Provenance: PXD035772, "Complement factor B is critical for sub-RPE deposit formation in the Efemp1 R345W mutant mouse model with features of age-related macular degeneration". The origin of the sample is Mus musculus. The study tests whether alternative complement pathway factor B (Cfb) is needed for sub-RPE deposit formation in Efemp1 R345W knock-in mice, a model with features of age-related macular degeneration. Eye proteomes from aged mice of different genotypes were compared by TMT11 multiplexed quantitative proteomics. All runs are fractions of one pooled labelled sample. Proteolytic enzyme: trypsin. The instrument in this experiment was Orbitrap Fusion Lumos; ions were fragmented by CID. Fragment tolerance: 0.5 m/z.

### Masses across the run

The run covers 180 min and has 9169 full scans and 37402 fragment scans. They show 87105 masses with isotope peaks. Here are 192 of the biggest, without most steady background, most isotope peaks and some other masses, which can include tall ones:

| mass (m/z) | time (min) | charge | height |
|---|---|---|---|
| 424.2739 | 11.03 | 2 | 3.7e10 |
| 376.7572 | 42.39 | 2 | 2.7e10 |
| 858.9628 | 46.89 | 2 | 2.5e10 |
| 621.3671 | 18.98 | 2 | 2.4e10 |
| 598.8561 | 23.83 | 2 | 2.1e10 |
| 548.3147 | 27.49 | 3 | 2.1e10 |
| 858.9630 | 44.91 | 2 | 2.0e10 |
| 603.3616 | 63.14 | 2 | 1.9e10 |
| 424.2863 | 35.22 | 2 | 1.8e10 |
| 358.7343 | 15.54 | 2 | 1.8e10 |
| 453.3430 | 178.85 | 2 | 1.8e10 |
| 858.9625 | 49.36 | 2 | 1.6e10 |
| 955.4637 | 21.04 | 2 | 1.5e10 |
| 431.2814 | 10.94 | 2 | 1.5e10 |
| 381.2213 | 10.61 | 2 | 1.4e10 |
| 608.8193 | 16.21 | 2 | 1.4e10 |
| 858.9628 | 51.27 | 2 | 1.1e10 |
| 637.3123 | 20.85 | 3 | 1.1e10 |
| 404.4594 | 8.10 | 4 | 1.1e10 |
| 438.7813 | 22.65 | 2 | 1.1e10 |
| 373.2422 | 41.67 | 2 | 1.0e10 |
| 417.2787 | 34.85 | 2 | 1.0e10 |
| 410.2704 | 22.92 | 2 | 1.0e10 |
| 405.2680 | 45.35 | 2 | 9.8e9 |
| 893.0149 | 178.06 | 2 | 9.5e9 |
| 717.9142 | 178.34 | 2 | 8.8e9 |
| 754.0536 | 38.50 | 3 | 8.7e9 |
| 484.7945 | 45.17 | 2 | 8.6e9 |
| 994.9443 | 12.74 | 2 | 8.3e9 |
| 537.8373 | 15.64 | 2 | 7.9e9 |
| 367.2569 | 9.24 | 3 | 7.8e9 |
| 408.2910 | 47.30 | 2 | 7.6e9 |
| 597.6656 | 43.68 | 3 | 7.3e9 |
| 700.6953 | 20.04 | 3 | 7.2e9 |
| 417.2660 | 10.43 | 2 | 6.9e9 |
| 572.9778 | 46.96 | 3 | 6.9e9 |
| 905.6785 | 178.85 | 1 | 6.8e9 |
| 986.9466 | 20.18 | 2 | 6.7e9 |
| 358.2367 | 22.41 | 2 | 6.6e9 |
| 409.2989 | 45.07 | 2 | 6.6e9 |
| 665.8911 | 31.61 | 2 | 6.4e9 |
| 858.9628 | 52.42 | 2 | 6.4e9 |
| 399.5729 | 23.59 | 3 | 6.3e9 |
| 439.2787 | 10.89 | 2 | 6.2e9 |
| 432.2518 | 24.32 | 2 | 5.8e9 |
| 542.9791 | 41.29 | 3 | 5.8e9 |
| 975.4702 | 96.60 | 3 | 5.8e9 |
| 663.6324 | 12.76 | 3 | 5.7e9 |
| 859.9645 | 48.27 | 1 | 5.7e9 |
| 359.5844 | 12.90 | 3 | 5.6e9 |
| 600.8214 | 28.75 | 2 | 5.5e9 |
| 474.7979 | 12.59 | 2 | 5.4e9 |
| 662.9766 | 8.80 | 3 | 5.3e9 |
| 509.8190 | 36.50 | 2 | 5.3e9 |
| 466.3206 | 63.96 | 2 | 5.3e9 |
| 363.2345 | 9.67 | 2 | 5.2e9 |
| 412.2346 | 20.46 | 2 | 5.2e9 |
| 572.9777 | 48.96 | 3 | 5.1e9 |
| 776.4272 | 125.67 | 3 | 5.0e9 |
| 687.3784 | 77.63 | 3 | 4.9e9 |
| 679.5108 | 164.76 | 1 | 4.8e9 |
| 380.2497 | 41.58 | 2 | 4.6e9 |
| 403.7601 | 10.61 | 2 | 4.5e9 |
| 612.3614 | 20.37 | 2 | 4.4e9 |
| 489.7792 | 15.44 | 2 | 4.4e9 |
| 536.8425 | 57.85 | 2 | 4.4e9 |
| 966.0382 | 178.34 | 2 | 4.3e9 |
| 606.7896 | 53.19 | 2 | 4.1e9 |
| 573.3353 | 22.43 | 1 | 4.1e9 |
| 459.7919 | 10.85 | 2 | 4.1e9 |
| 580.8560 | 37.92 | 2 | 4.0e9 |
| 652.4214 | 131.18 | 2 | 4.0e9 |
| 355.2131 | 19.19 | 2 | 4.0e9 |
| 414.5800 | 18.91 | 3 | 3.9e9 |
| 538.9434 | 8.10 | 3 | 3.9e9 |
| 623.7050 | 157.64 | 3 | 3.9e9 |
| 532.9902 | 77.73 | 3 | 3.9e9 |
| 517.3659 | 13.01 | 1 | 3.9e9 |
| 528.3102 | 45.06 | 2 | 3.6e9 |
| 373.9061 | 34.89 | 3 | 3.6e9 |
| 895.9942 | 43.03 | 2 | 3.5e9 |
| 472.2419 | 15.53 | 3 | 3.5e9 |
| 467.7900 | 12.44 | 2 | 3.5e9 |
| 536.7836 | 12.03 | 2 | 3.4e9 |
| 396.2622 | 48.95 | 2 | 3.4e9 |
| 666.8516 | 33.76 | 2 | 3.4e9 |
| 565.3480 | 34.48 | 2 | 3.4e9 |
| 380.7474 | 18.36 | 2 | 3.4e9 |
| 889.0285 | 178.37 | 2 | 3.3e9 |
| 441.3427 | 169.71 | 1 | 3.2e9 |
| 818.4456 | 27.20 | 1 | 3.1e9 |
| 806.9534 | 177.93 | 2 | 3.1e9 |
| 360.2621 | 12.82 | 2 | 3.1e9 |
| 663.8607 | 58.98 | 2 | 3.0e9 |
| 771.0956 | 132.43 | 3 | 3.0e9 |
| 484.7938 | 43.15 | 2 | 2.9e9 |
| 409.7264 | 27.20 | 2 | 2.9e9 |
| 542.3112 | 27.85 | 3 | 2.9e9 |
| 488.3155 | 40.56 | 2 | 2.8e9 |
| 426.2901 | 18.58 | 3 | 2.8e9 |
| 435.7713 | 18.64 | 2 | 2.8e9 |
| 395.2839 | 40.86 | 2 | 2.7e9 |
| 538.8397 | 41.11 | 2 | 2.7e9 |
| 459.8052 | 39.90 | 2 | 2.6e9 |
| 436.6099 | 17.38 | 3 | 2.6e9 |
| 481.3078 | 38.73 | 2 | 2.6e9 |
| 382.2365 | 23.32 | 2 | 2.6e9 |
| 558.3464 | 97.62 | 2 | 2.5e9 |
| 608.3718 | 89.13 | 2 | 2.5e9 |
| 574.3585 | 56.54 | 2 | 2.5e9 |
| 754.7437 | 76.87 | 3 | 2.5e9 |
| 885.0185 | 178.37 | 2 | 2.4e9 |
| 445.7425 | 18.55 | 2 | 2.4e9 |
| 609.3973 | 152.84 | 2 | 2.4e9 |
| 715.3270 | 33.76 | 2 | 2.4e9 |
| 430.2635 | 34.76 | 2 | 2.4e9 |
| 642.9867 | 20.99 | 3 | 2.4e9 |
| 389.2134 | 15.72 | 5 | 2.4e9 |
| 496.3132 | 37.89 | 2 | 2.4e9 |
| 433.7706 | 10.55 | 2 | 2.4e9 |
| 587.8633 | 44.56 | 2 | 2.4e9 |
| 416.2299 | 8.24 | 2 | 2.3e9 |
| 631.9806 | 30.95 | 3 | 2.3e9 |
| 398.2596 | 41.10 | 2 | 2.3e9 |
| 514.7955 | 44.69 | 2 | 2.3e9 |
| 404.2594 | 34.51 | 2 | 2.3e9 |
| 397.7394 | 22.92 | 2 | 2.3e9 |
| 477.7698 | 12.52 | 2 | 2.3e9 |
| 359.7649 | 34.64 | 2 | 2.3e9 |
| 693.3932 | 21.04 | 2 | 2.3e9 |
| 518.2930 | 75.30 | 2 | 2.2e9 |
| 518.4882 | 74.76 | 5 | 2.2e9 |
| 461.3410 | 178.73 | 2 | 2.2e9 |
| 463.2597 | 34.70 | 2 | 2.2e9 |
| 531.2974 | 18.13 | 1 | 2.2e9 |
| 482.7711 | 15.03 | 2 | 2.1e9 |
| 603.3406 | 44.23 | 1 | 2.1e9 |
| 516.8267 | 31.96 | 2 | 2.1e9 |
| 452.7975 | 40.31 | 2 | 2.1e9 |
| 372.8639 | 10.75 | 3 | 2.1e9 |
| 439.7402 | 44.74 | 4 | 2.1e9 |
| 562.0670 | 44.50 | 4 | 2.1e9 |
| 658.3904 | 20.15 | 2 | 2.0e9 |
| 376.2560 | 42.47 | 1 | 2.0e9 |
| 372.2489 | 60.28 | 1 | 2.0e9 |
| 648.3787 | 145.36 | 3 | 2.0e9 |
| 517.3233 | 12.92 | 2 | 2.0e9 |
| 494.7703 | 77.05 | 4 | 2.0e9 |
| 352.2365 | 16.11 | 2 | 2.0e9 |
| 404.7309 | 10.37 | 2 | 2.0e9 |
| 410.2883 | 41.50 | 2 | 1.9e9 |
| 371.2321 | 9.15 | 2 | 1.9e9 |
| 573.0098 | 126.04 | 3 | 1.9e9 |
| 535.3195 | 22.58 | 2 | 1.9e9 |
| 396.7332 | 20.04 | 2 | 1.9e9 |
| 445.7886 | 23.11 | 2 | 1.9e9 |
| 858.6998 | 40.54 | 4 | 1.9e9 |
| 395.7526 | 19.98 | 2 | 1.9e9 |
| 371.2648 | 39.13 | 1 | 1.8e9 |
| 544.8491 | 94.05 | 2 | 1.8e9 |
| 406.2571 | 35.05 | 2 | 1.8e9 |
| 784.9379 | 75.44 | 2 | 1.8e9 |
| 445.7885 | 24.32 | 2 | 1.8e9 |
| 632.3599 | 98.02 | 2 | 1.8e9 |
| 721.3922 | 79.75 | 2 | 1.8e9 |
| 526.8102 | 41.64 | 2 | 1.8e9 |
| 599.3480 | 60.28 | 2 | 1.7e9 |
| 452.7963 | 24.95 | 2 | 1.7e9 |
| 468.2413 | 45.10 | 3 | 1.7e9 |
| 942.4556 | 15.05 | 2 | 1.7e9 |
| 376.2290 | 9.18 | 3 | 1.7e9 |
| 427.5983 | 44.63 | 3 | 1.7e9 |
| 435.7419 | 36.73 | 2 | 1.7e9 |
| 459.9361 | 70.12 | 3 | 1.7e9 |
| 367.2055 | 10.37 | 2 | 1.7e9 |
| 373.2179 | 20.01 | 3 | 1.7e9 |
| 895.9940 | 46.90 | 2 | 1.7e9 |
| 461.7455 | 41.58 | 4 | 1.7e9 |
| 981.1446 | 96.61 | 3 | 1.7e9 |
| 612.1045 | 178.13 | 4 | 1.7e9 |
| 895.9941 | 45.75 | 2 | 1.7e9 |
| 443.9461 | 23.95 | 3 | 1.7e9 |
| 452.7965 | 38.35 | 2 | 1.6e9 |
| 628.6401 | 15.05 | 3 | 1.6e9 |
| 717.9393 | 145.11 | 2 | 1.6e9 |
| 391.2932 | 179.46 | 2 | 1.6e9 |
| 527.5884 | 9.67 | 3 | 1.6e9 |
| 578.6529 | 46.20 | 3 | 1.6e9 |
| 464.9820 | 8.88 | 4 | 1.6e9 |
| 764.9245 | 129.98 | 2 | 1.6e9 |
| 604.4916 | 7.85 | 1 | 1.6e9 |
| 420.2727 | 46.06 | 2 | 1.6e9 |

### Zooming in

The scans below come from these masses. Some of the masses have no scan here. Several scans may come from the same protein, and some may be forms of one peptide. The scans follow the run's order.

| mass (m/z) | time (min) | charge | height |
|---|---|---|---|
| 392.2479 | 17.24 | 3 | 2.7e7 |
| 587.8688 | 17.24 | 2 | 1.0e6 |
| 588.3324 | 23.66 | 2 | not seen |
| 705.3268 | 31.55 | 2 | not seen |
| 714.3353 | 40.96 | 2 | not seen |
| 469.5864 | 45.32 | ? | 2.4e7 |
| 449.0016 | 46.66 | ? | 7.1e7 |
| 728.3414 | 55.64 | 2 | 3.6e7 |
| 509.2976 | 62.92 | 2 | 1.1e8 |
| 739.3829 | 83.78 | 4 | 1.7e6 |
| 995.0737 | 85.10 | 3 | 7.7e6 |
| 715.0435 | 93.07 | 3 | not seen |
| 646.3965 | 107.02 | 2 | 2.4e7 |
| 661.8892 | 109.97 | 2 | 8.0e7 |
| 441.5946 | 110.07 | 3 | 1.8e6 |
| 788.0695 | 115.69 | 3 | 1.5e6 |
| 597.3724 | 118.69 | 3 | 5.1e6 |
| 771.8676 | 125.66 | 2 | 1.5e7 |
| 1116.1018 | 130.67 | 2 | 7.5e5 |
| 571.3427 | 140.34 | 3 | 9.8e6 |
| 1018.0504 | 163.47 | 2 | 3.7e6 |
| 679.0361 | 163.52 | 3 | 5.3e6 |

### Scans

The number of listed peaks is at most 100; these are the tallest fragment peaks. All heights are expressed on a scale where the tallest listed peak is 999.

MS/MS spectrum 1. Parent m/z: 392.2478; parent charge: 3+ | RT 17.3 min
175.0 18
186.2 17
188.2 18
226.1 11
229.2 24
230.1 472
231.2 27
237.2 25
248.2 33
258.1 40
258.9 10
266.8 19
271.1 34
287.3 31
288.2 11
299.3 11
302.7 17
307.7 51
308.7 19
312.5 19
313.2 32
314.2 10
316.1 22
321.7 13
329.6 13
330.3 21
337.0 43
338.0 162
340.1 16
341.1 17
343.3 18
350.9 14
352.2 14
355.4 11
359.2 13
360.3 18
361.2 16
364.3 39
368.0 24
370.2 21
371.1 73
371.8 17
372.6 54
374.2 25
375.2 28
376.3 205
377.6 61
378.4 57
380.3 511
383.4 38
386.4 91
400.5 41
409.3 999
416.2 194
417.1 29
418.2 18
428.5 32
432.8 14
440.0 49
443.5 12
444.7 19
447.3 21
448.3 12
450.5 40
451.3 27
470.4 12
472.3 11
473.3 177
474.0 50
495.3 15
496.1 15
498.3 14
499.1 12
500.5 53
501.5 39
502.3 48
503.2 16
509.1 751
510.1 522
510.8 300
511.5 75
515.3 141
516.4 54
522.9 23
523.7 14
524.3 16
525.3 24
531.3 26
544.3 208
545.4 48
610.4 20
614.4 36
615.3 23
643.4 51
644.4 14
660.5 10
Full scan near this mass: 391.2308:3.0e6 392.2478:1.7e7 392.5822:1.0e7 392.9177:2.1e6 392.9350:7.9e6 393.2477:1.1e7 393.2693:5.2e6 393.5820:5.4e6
Candidates:
1. [TMT6plex]-GEGAVRK[TMT6plex] | very strong, 98%
Source protein: TBC1 domain family member 24 (Tbc1d24, Q3UUG6)
Peak labels: 376.3 is y1 | 380.3 is y5^2 | 386.4 is precursor-H2O^3 | 416.2 is b2 | 417.1 is b2 iso1 | 473.3 is b3 | 515.3 is y2-NH3 | 516.4 is y2-NH3 iso1 | 544.3 is b4 | 545.4 is b4 iso1 | 643.4 is b5 | 644.4 is b5 iso1

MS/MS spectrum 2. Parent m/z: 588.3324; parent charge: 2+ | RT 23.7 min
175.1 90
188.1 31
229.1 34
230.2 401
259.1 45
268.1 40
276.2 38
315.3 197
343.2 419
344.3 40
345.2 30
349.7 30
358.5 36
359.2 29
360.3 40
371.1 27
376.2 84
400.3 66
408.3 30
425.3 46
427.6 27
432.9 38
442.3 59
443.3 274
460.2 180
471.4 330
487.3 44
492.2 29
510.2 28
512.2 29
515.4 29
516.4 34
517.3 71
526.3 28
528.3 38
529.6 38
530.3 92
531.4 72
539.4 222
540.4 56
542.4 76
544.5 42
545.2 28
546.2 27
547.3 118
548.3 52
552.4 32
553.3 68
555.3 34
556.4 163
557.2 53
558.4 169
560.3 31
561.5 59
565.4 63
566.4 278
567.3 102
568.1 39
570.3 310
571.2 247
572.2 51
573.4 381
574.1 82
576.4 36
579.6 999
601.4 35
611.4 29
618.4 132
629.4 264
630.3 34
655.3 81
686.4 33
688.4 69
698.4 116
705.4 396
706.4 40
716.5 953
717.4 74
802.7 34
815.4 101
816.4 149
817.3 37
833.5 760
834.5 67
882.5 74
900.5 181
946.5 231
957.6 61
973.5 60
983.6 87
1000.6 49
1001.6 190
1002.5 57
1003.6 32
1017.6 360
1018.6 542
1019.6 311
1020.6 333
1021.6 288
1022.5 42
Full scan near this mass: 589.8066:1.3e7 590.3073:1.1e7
Candidates:
1. [TMT6plex]-LQSASPSTR | very strong, 99%
Source protein: Collagen alpha-1(XVII) chain (Col17a1, Q07563)
Peak labels: 175.1 is y1 | 259.1 is y2-NH3 | 276.2 is y2 | 315.3 is a1 | 343.2 is b1 | 442.3 is y4-H2O | 443.3 is a2 | 460.2 is y4 | 471.4 is b2 | 530.3 is a3 | 547.3 is y5 | 548.3 is y5 iso1 | 558.4 is b3 | 579.6 is precursor-H2O^2 | 611.4 is b4-H2O | 618.4 is y6 | 629.4 is b4 | 630.3 is b4 iso1 | 698.4 is b5-H2O | 705.4 is y7 | 706.4 is y7 iso1 | 716.5 is b5 | 717.4 is b5 iso1 | 815.4 is y8-H2O | 816.4 is y8-NH3 | 817.3 is y8-NH3 iso1 | 833.5 is y8 | 834.5 is y8 iso1 | 882.5 is b7-H2O | 900.5 is b7 | 973.5 is a8 | 983.6 is b8-H2O | 1001.6 is b8 | 1002.5 is b8 iso1

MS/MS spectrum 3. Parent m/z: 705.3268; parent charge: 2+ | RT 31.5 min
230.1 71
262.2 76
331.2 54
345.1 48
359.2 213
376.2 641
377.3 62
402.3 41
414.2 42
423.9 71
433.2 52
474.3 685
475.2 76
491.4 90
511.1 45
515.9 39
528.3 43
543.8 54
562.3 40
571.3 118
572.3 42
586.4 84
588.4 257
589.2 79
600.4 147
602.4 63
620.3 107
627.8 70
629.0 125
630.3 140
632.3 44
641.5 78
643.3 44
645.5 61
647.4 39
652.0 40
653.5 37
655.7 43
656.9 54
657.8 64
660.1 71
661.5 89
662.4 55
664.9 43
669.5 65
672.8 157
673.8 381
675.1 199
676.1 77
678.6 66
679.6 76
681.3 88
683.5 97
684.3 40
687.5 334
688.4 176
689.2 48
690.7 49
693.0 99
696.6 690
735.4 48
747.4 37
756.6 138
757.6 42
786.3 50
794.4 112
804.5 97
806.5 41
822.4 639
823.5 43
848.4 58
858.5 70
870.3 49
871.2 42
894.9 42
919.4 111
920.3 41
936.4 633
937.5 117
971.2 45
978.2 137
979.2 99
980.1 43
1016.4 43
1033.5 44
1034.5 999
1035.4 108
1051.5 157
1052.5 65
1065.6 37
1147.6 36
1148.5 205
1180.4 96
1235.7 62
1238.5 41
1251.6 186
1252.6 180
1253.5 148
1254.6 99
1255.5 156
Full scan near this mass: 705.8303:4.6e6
Candidates:
1. [TMT6plex]-EDNSFPDNSR | very strong, 99%
Source protein: Microtubule-associated protein (Map4, A0A0G2JFH2)
Peak labels: 262.2 is y2 | 331.2 is a1 | 359.2 is b1 or y3-NH3 | 376.2 is y3 | 377.3 is y3 iso1 | 474.3 is b2 | 475.2 is b2 iso1 | 491.4 is y4 | 571.3 is b3-NH3 or y5-NH3 | 588.4 is b3 or y5 | 647.4 is a4 | 696.6 is precursor-H2O^2 | 735.4 is y6 | 794.4 is a5 | 804.5 is b5-H2O | 822.4 is y7 | 823.5 is y7 iso1 | 919.4 is b6 or y8-NH3 | 936.4 is y8 | 937.5 is y8 iso1 | 1016.4 is b7-H2O | 1033.5 is y9-H2O | 1034.5 is b7 | 1035.4 is b7 iso1 | 1051.5 is y9 | 1052.5 is y9 iso1 | 1148.5 is b8 | 1235.7 is b9

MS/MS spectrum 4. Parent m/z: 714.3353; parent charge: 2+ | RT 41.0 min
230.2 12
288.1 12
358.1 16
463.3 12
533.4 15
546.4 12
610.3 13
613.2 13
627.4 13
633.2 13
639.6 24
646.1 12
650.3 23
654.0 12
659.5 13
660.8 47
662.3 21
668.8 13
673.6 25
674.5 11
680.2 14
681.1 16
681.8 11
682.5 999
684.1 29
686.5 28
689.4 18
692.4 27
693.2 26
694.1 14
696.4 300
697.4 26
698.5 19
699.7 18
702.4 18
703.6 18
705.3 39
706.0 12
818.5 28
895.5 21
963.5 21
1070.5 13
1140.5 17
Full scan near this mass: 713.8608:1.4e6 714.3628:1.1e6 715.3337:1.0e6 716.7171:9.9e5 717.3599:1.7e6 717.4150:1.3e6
Candidates:
1. [TMT6plex]-QSLMEM[Oxidation]QC[Carbamidomethyl]R | strong, 90%
Source protein: Optineurin (Optn, Q8K3K8)
Peak labels: 705.3 is precursor-H2O^2 | 818.5 is b5

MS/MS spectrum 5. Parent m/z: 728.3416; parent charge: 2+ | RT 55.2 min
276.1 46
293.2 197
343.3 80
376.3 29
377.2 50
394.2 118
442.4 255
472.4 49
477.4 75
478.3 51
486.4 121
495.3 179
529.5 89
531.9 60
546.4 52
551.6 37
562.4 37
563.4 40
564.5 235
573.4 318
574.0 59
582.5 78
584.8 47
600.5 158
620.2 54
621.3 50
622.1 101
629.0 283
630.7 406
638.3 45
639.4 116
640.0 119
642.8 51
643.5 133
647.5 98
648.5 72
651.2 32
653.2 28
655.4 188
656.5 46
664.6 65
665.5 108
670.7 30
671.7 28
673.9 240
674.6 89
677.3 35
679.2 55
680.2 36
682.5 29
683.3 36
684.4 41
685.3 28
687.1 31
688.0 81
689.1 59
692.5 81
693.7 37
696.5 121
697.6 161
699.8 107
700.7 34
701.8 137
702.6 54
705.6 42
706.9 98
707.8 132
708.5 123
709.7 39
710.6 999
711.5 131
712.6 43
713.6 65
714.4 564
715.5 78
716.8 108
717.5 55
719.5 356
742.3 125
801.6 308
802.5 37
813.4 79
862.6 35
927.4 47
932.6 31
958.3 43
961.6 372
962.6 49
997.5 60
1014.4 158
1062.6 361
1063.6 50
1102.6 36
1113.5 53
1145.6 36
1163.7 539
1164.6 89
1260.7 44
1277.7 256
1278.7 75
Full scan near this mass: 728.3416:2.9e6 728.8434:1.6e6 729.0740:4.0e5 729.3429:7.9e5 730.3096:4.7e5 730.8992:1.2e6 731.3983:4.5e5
Candidates:
1. [TMT6plex]-IVSNASC[Carbamidomethyl]TTNC[Carbamidomethyl] | very strong, 99%
Source protein: Glyceraldehyde-3-phosphate dehydrogenase (Gapdh, P16858) (or a close relative)
Peak labels: 276.1 is y2-NH3 | 293.2 is y2 | 343.3 is b1 | 376.3 is y3-H2O | 377.2 is y3-NH3 | 394.2 is y3 | 442.4 is b2 | 495.3 is y4 | 529.5 is b3 | 638.3 is y5-NH3 | 643.5 is b4 | 655.4 is y5 | 656.5 is y5 iso1 | 696.5 is b5-H2O | 697.6 is b5-NH3 | 714.4 is b5 | 715.5 is b5 iso1 | 719.5 is precursor-H2O^2 | 742.3 is y6 | 801.6 is b6 | 802.5 is b6 iso1 | 813.4 is y7 | 927.4 is y8 | 961.6 is b7 | 962.6 is b7 iso1 | 997.5 is y9-NH3 | 1014.4 is y9 | 1062.6 is b8 | 1063.6 is b8 iso1 | 1113.5 is y10 | 1145.6 is b9-H2O | 1163.7 is b9 | 1164.6 is b9 iso1 | 1260.7 is b10-NH3 | 1277.7 is b10 | 1278.7 is b10 iso1

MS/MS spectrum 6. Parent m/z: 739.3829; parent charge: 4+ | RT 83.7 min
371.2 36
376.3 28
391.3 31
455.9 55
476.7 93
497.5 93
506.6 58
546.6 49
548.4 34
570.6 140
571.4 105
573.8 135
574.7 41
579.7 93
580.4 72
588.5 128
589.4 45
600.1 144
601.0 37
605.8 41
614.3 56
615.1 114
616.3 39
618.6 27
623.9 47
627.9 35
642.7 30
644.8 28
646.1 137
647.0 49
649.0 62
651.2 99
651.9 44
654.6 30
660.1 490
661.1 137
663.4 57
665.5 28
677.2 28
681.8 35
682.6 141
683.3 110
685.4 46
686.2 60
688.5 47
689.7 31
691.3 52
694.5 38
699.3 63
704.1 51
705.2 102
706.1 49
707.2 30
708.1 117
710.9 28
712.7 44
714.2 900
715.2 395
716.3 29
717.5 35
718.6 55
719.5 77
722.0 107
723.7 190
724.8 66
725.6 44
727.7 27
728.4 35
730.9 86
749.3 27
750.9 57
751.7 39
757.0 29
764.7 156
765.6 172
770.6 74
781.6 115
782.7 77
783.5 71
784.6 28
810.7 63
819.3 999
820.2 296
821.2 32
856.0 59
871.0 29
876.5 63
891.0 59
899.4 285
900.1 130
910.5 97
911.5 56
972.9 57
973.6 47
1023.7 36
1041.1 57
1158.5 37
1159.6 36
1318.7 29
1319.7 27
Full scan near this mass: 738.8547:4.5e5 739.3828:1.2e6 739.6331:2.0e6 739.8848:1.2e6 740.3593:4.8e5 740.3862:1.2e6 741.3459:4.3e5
Candidates:
1. [TMT6plex]-SHEVVETM[Oxidation]C[Carbamidomethyl]PLPTATTGNVHTAK[TMT6plex] | very strong, 99%
Source protein: KN motif and ankyrin repeat domain-containing protein 2 (Kank2, Q8BX02)
Peak labels: 376.3 is y1 | 476.7 is y12^3 | 548.4 is y3 | 579.7 is b8^2 or y9^2 | 615.1 is y10^2 | 660.1 is b9^2 | 682.6 is b4 or y17^3 | 685.4 is y4 | 714.2 is y12^2 | 781.6 is b5 | 819.3 is y14^2 | 899.4 is b14^2 or y15^2 | 910.5 is b6 | 911.5 is b6 iso1 | 1158.5 is b8 | 1318.7 is b9

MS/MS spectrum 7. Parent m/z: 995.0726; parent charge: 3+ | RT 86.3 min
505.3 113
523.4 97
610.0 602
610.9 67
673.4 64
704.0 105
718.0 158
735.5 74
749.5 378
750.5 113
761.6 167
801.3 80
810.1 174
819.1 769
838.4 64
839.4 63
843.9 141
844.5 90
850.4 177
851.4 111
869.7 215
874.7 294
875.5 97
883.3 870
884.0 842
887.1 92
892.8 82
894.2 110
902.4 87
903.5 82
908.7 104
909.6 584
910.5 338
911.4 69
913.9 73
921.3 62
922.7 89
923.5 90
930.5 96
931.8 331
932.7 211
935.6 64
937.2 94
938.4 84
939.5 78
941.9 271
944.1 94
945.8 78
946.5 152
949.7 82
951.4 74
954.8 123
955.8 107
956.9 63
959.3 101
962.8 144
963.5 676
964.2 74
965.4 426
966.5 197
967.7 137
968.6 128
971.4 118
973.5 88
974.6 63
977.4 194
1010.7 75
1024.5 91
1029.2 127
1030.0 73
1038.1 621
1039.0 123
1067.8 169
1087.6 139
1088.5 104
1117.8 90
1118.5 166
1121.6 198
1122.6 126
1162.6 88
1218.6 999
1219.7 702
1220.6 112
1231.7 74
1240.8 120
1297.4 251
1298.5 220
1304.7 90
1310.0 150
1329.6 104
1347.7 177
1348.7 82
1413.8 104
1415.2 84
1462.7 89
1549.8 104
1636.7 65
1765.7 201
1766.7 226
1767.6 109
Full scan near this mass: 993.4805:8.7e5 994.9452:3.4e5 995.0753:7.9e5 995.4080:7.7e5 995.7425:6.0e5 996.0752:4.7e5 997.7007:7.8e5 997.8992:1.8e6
Candidates:
1. [TMT6plex]-C[Carbamidomethyl]DTEDDC[Carbamidomethyl]GDHSDEPPDC[Carbamidomethyl]PEFK[TMT6plex] | very strong, 99%
Source protein: Prolow-density lipoprotein receptor-related protein 1 (Lrp1, Q91ZX7)
Peak labels: 505.3 is b2 or y2-H2O | 523.4 is y2 | 610.0 is y8^2 | 718.0 is b10^2 | 735.5 is b4 | 749.5 is y4 | 750.5 is y4 iso1 | 761.6 is b11^2 | 819.1 is b12^2 | 843.9 is y12^2 | 850.4 is b5 | 851.4 is b5 iso1 | 883.3 is b13^2 | 909.6 is y5 | 910.5 is y5 iso1 | 931.8 is b14^2 | 965.4 is b6 | 966.5 is b6 iso1 | 971.4 is b15-H2O^2 | 1024.5 is y6 | 1038.1 is b16^2 | 1067.8 is y16^2 | 1117.8 is b17^2 | 1121.6 is y7 | 1122.6 is y7 iso1 | 1218.6 is y8 | 1219.7 is y8 iso1 | 1297.4 is b9 | 1298.5 is b9 iso1 | 1304.7 is b20^2 | 1347.7 is y9 | 1348.7 is y9 iso1 | 1462.7 is y10 | 1549.8 is y11 | 1636.7 is b12 | 1765.7 is b13 | 1766.7 is b13 iso1

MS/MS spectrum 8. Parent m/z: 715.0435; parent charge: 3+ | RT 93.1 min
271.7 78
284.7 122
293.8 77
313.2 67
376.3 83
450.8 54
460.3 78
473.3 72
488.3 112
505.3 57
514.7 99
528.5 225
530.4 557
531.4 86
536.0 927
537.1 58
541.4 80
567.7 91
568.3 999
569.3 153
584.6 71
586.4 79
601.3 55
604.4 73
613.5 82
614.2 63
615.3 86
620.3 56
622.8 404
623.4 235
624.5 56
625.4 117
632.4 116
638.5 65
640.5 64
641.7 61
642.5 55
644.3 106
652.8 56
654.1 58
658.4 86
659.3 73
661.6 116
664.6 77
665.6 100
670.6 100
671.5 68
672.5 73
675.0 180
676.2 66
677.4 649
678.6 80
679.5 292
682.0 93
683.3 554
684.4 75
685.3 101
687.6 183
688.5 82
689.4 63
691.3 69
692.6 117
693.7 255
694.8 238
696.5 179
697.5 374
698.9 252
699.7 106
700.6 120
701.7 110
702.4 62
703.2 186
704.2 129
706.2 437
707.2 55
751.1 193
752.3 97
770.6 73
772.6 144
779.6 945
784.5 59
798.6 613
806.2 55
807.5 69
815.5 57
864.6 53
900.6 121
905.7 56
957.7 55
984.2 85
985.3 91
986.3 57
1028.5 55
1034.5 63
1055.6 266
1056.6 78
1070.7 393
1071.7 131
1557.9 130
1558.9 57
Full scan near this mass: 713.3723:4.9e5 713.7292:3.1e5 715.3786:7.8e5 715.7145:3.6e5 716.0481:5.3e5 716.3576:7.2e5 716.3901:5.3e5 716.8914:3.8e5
Candidates: unknown

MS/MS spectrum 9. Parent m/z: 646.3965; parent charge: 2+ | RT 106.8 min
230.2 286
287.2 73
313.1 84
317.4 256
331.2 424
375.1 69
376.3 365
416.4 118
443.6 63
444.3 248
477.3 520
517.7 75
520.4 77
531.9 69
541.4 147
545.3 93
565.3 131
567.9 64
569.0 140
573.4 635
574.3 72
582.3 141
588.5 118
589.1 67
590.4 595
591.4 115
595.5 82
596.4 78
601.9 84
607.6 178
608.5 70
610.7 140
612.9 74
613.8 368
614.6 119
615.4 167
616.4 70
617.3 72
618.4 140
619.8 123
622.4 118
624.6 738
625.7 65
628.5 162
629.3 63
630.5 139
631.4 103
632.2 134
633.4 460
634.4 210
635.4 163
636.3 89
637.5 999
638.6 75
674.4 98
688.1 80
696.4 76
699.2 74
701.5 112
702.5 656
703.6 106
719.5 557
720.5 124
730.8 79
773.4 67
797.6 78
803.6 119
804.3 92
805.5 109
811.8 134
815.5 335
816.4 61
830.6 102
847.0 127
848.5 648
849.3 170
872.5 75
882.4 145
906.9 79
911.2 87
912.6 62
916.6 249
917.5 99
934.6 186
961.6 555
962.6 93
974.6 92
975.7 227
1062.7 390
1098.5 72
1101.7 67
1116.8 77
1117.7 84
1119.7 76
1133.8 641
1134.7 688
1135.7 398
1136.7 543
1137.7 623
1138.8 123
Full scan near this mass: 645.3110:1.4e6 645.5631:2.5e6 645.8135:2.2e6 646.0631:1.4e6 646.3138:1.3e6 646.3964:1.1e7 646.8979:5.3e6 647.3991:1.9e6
Candidates:
1. [TMT6plex]-TIEELTK[TMT6plex] | very strong, 99%
Source protein: Optineurin (Optn, Q8K3K8)
Peak labels: 331.2 is b1 | 376.3 is y1 | 416.4 is a2 | 444.3 is b2 | 477.3 is y2 | 545.3 is a3 | 573.4 is b3 | 574.3 is b3 iso1 | 590.4 is y3 | 591.4 is y3 iso1 | 637.5 is precursor-H2O^2 | 674.4 is a4 | 702.5 is b4 | 703.6 is b4 iso1 | 719.5 is y4 | 720.5 is y4 iso1 | 815.5 is b5 | 816.4 is b5 iso1 | 848.5 is y5 | 849.3 is y5 iso1 | 916.6 is b6 | 917.5 is b6 iso1 | 961.6 is y6 | 962.6 is y6 iso1

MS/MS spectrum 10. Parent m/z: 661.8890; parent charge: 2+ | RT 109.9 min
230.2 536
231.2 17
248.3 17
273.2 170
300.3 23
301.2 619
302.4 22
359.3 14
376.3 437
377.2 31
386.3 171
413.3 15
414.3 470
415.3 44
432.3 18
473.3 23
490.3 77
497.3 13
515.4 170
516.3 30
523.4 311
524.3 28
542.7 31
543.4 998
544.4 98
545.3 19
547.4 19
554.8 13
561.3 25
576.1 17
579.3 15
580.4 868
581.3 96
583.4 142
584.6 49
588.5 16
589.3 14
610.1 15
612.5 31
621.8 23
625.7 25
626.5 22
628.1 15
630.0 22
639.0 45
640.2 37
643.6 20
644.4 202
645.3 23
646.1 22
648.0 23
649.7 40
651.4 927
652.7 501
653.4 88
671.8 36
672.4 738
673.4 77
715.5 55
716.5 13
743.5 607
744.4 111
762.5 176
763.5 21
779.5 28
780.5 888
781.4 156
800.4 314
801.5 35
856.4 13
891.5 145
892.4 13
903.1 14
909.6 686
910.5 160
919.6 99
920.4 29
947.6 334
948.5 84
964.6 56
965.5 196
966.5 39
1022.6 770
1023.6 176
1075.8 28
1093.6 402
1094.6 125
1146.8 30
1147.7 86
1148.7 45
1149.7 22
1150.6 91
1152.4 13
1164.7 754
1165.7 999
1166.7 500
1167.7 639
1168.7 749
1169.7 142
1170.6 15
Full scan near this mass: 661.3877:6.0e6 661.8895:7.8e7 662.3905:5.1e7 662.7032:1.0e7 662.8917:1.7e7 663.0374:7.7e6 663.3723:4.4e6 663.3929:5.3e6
Candidates:
1. [TMT6plex]-ALEEAGFK[TMT6plex] | very strong, 99%
Source protein: Calpain-2 catalytic subunit (Capn2, O08529)
Peak labels: 273.2 is a1 | 301.2 is b1 | 376.3 is y1 | 377.2 is y1 iso1 | 386.3 is a2 | 414.3 is b2 | 415.3 is b2 iso1 | 515.4 is a3 | 523.4 is y2 | 524.3 is y2 iso1 | 543.4 is b3 | 544.4 is b3 iso1 | 580.4 is y3 | 581.3 is y3 iso1 | 644.4 is a4 | 651.4 is y4 | 652.7 is precursor-H2O^2 | 672.4 is b4 | 673.4 is b4 iso1 | 715.5 is a5 | 743.5 is b5 | 744.4 is b5 iso1 | 762.5 is y5-H2O | 780.5 is y5 | 781.4 is y5 iso1 | 800.4 is b6 | 801.5 is b6 iso1 | 891.5 is y6-H2O | 909.6 is y6 | 910.5 is y6 iso1 | 919.6 is a7 | 947.6 is b7 | 948.5 is b7 iso1 | 1022.6 is y7 | 1023.6 is y7 iso1

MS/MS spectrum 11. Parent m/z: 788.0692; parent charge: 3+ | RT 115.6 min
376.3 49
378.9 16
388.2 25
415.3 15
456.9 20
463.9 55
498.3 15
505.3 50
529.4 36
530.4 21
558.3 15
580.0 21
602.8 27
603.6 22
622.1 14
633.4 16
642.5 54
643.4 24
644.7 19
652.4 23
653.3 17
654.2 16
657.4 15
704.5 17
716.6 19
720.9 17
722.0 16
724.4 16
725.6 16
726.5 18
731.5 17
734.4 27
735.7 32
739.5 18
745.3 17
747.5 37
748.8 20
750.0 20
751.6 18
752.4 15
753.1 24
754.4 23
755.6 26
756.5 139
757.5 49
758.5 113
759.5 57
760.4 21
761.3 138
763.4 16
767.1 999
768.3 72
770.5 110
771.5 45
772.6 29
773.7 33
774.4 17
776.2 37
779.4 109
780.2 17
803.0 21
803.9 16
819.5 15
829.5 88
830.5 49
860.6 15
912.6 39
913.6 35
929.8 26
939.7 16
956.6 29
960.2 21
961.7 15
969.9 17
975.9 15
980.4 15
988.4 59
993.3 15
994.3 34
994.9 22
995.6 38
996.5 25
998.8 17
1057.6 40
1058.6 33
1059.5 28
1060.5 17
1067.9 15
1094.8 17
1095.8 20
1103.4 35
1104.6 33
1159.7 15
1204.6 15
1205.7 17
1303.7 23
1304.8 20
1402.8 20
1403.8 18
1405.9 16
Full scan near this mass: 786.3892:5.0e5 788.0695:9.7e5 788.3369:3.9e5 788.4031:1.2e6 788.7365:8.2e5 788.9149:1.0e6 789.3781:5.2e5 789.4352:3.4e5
Candidates:
1. [TMT6plex]-SAPSADAPMFVM[Oxidation]GVNHEK[TMT6plex] | very strong, 99%
Source protein: Glyceraldehyde-3-phosphate dehydrogenase (Gapdh, P16858)
Peak labels: 376.3 is y1 | 388.2 is b2 | 505.3 is y2 | 529.4 is b9^2 | 580.0 is y8^2 | 602.8 is b10^2 | 642.5 is y3 | 652.4 is b11^2 | 756.5 is y4 | 757.5 is y4 iso1 | 758.5 is b6 | 759.5 is b6 iso1 | 767.1 is y11^2 | 803.0 is y12^2 | 829.5 is b7 | 830.5 is b7 iso1 | 912.6 is y6 | 1057.6 is b9 | 1058.6 is b9 iso1 | 1303.7 is b11 | 1304.8 is b11 iso1

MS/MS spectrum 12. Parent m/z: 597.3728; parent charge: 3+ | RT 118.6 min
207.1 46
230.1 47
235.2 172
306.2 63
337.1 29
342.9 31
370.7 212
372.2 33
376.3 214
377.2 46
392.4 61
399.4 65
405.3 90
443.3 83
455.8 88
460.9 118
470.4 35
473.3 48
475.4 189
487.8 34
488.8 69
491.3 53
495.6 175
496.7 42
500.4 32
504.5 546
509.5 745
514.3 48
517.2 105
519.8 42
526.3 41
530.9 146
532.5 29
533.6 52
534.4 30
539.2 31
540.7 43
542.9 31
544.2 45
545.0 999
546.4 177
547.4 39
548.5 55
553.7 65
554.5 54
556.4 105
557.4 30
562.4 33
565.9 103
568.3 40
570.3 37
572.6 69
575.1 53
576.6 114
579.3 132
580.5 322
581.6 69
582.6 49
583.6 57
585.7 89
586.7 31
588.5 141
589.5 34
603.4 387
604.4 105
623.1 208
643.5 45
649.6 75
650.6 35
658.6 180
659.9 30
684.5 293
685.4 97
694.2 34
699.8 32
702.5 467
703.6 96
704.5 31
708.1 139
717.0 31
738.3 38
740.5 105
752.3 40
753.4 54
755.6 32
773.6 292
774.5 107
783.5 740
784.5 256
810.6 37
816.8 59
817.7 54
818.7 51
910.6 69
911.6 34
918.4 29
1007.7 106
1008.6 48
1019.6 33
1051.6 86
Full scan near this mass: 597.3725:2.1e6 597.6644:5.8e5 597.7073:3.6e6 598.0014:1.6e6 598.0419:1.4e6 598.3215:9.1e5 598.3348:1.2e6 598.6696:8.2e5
Candidates:
1. [TMT6plex]-AAALQVPHAVGAVK[TMT6plex] | very strong, 99%
Source protein: Microtubule-associated protein (Map4, A0A0G2JFH2)
Peak labels: 376.3 is y1 | 377.2 is y1 iso1 | 443.3 is b3 | 455.8 is y7^2 | 475.4 is y2 | 504.5 is y8^2 | 509.5 is b8^2 | 545.0 is b9^2 | 546.4 is y3 | 547.4 is y3 iso1 | 556.4 is b4 | 557.4 is b4 iso1 | 603.4 is y4 | 604.4 is y4 iso1 | 623.1 is b11^2 | 658.6 is b12^2 | 684.5 is b5 | 702.5 is y5 | 703.6 is y5 iso1 | 708.1 is b13^2 | 773.6 is y6 | 774.5 is y6 iso1 | 783.5 is b6 | 784.5 is b6 iso1 | 910.6 is y7 | 911.6 is y7 iso1 | 1007.7 is y8 | 1008.6 is y8 iso1

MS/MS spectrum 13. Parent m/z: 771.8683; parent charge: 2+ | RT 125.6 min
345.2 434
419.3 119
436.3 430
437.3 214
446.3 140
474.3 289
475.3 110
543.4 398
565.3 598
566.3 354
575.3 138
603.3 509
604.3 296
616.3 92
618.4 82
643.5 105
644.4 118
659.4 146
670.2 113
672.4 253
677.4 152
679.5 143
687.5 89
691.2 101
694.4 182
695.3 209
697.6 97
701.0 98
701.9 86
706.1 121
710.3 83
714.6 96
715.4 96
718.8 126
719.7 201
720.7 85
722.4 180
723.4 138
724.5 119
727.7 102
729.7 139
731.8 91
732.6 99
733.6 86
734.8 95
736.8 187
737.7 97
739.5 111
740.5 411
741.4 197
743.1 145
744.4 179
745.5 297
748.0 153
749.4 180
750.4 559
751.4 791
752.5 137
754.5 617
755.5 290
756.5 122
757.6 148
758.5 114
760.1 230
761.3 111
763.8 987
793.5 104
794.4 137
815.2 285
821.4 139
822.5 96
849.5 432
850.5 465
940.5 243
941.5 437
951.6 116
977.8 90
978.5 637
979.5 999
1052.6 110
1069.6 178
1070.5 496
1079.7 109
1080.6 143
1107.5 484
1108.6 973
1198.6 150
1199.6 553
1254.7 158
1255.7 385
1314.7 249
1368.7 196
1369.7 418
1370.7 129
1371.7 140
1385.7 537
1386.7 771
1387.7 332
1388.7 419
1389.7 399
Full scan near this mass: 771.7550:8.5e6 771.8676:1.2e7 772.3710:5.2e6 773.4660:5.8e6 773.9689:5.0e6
Candidates:
1. [TMT6plex]-DEEFVEEFNR | very strong, 99%
Source protein: E3 ubiquitin-protein ligase XIAP (Xiap, Q60989)
Peak labels: 345.2 is b1 | 419.3 is y3-NH3 | 436.3 is y3 | 446.3 is a2 | 474.3 is b2 | 475.3 is b2 iso1 | 565.3 is y4 | 575.3 is a3 | 603.3 is b3 | 694.4 is y5 | 722.4 is a4 | 750.4 is b4 | 793.5 is y6 | 849.5 is b5 | 940.5 is y7 | 978.5 is b6 | 1069.6 is y8 | 1107.5 is b7 | 1198.6 is y9 | 1254.7 is b8 | 1368.7 is b9

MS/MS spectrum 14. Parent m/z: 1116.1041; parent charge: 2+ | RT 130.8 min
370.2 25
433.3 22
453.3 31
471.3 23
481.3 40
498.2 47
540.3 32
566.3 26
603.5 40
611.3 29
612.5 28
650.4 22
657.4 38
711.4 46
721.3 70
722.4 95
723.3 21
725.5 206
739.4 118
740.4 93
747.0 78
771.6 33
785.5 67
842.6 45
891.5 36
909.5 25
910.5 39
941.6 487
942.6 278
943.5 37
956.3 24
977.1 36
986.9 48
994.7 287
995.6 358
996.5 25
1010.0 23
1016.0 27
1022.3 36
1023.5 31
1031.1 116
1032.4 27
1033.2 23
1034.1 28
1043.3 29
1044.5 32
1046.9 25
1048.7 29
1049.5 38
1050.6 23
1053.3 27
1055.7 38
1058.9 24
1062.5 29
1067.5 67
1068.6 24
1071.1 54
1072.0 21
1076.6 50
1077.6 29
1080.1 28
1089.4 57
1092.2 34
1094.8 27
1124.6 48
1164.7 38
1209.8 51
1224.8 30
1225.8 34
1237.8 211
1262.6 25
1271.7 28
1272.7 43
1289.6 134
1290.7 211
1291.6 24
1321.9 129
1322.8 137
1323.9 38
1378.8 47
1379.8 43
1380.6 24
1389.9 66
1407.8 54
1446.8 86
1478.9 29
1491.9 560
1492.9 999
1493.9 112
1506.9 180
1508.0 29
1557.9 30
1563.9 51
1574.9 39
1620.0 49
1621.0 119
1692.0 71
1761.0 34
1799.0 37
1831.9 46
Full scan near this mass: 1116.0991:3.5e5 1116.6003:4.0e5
Candidates:
1. [TMT6plex]-GIAGEQGPQGLP[Oxidation]GVP[Oxidation]GPP[Oxidation]GLR | moderate, 70%
2. none of these | very weak, 30%
Source protein: Collagen alpha-1(XVII) chain (Col17a1, Q07563), if the peptide is right
Peak labels: 453.3 is b3-H2O | 471.3 is b3 | 657.4 is b5 | 725.5 is y7 | 785.5 is b6 | 842.6 is b7 | 994.7 is y10 | 1124.6 is b10 | 1164.7 is y12 | 1237.8 is b11 | 1322.8 is a12 | 1407.8 is b13 | 1446.8 is y15 | 1506.9 is b14 | 1508.0 is b14 iso1 | 1557.9 is y16-NH3 | 1574.9 is y16 | 1620.0 is b15 | 1761.0 is y18 | 1831.9 is y19

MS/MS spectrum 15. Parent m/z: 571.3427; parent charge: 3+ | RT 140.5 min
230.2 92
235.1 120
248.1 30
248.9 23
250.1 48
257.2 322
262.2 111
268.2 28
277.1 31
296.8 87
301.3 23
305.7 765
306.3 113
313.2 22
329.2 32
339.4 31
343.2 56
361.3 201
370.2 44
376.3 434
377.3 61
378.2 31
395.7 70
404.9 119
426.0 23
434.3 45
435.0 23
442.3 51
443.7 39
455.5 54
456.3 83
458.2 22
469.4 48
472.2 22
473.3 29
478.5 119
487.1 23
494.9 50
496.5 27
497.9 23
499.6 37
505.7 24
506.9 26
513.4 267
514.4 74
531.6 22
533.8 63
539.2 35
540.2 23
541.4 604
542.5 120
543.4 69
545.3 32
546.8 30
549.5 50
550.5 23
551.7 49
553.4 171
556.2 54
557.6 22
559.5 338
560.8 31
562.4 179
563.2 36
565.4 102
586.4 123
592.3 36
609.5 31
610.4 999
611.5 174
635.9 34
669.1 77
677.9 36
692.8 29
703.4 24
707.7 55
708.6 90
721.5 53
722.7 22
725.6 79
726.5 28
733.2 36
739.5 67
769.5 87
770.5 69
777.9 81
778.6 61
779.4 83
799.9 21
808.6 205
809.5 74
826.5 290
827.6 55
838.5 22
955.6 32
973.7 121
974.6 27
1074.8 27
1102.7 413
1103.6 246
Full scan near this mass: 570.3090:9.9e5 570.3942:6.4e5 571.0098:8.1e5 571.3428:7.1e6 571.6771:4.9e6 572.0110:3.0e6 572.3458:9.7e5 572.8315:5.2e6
Candidates:
1. [TMT6plex]-VLVPSTFEPHK[TMT6plex] | very strong, 99%
Source protein: Calpain-2 catalytic subunit (Capn2, O08529)
Peak labels: 257.2 is y2^2 | 301.3 is a1 | 305.7 is y3^2 | 329.2 is b1 | 376.3 is y1 | 377.3 is y1 iso1 | 404.9 is b6-H2O^2 | 442.3 is b2 | 478.5 is b7-H2O^2 | 513.4 is y2 | 514.4 is y2 iso1 | 541.4 is b3 | 542.5 is b3 iso1 | 565.4 is precursor-H2O^3 | 586.4 is y8^2 | 610.4 is y3 | 611.5 is y3 iso1 | 635.9 is y9^2 | 721.5 is y4-H2O | 722.7 is y4-H2O iso1 | 725.6 is b5 | 726.5 is b5 iso1 | 739.5 is y4 | 826.5 is b6 | 827.6 is b6 iso1 | 973.7 is b7 | 974.6 is b7 iso1 | 1102.7 is b8 | 1103.6 is b8 iso1

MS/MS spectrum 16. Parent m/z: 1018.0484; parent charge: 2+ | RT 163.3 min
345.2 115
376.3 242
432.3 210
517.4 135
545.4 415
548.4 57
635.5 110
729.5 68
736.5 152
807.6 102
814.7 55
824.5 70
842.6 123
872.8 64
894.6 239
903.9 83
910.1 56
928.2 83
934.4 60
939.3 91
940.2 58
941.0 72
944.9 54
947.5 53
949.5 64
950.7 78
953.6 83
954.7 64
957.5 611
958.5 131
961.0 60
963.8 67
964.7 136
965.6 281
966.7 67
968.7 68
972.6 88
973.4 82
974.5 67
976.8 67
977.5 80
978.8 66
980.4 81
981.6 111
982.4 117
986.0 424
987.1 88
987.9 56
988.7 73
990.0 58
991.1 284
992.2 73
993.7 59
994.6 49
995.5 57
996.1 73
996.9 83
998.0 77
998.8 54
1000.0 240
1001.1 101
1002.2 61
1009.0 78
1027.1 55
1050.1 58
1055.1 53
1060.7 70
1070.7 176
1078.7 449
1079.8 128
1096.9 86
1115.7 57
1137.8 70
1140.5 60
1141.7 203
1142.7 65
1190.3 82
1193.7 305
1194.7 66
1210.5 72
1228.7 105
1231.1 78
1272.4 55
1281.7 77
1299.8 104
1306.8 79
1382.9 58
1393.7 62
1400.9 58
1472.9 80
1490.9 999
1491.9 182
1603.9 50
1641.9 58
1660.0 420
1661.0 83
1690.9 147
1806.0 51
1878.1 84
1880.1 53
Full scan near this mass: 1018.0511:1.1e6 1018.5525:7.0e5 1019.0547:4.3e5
Candidates:
1. [TMT6plex]-DSLPSLDLASATSGDK[TMT6plex] | very strong, 99%
Source protein: WD repeat-containing protein 44 (Wdr44, Q6NVE8)
Peak labels: 345.2 is b1 | 376.3 is y1 | 432.3 is b2 | 517.4 is a3 | 545.4 is b3 | 548.4 is y3 | 635.5 is y4 | 729.5 is b5 | 736.5 is y5 | 807.6 is y6 | 824.5 is b6-H2O | 842.6 is b6 | 894.6 is y7 | 947.5 is y8-H2O | 957.5 is b7 | 958.5 is b7 iso1 | 965.6 is y8 | 966.7 is y8 iso1 | 1060.7 is y9-H2O | 1070.7 is b8 | 1078.7 is y9 | 1079.8 is y9 iso1 | 1141.7 is b9 | 1142.7 is b9 iso1 | 1193.7 is y10 | 1194.7 is y10 iso1 | 1228.7 is b10 | 1281.7 is b11-H2O | 1299.8 is b11 | 1306.8 is y11 | 1382.9 is b12-H2O | 1393.7 is y12 | 1400.9 is b12 | 1472.9 is y13-H2O | 1490.9 is y13 | 1491.9 is y13 iso1 | 1603.9 is y14 | 1641.9 is b15-H2O | 1660.0 is b15 | 1661.0 is b15 iso1 | 1690.9 is y15

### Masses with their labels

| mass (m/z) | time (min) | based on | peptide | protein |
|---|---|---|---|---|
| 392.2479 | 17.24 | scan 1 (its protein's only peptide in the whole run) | [TMT6plex]-GEGAVRK[TMT6plex] | Tbc1d24 (rests on one peptide) |
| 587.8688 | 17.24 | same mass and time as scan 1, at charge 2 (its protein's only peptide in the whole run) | [TMT6plex]-GEGAVRK[TMT6plex] | Tbc1d24 (rests on one peptide) |
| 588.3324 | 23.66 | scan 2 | [TMT6plex]-LQSASPSTR | Col17a1 |
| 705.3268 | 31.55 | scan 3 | [TMT6plex]-EDNSFPDNSR | Map4 |
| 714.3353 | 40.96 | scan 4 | [TMT6plex]-QSLMEM[Oxidation]QC[Carbamidomethyl]R | Optn |
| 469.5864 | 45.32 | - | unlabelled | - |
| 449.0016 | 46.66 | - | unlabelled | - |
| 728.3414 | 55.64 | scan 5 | [TMT6plex]-IVSNASC[Carbamidomethyl]TTNC[Carbamidomethyl] | Gapdh (or a close relative) |
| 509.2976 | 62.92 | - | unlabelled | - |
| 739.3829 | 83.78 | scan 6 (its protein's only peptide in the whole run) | [TMT6plex]-SHEVVETM[Oxidation]C[Carbamidomethyl]PLPTATTGNVHTAK[TMT6plex] | Kank2 (rests on one peptide) |
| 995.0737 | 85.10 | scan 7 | [TMT6plex]-C[Carbamidomethyl]DTEDDC[Carbamidomethyl]GDHSDEPPDC[Carbamidomethyl]PEFK[TMT6plex] | Lrp1 |
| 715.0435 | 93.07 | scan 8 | unlabelled | - |
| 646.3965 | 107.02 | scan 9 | [TMT6plex]-TIEELTK[TMT6plex] | Optn |
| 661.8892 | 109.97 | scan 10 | [TMT6plex]-ALEEAGFK[TMT6plex] | Capn2 |
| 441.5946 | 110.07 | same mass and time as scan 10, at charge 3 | [TMT6plex]-ALEEAGFK[TMT6plex] | Capn2 |
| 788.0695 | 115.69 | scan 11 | [TMT6plex]-SAPSADAPMFVM[Oxidation]GVNHEK[TMT6plex] | Gapdh |
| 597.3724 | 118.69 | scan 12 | [TMT6plex]-AAALQVPHAVGAVK[TMT6plex] | Map4 |
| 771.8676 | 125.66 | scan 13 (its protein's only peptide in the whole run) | [TMT6plex]-DEEFVEEFNR | Xiap (rests on one peptide) |
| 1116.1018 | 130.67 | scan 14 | [TMT6plex]-GIAGEQGPQGLP[Oxidation]GVP[Oxidation]GPP[Oxidation]GLR (uncertain) | Col17a1, if the peptide is right |
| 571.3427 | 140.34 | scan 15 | [TMT6plex]-VLVPSTFEPHK[TMT6plex] | Capn2 |
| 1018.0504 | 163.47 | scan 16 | [TMT6plex]-DSLPSLDLASATSGDK[TMT6plex] | Wdr44 |
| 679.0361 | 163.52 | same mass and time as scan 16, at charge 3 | [TMT6plex]-DSLPSLDLASATSGDK[TMT6plex] | Wdr44 |

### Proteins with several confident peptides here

- Scans 3 and 12: 2 peptides of Microtubule-associated protein (Map4, A0A0G2JFH2). These scans cover residues 333-346 and 772-781 of its 1441 residues.
- Scans 4 and 9: 2 peptides of Optineurin (Optn, Q8K3K8). These scans cover residues 409-415 and 516-524 of its 584 residues.
- Scans 5 and 11: 2 peptides of Glyceraldehyde-3-phosphate dehydrogenase (Gapdh, P16858). These scans cover residues 120-137 and 144-154 of its 333 residues. 1 of the peptides could also come from a close relative.
- Scans 10 and 15: 2 peptides of Calpain-2 catalytic subunit (Capn2, O08529). These scans cover residues 483-493 and 630-637 of its 700 residues.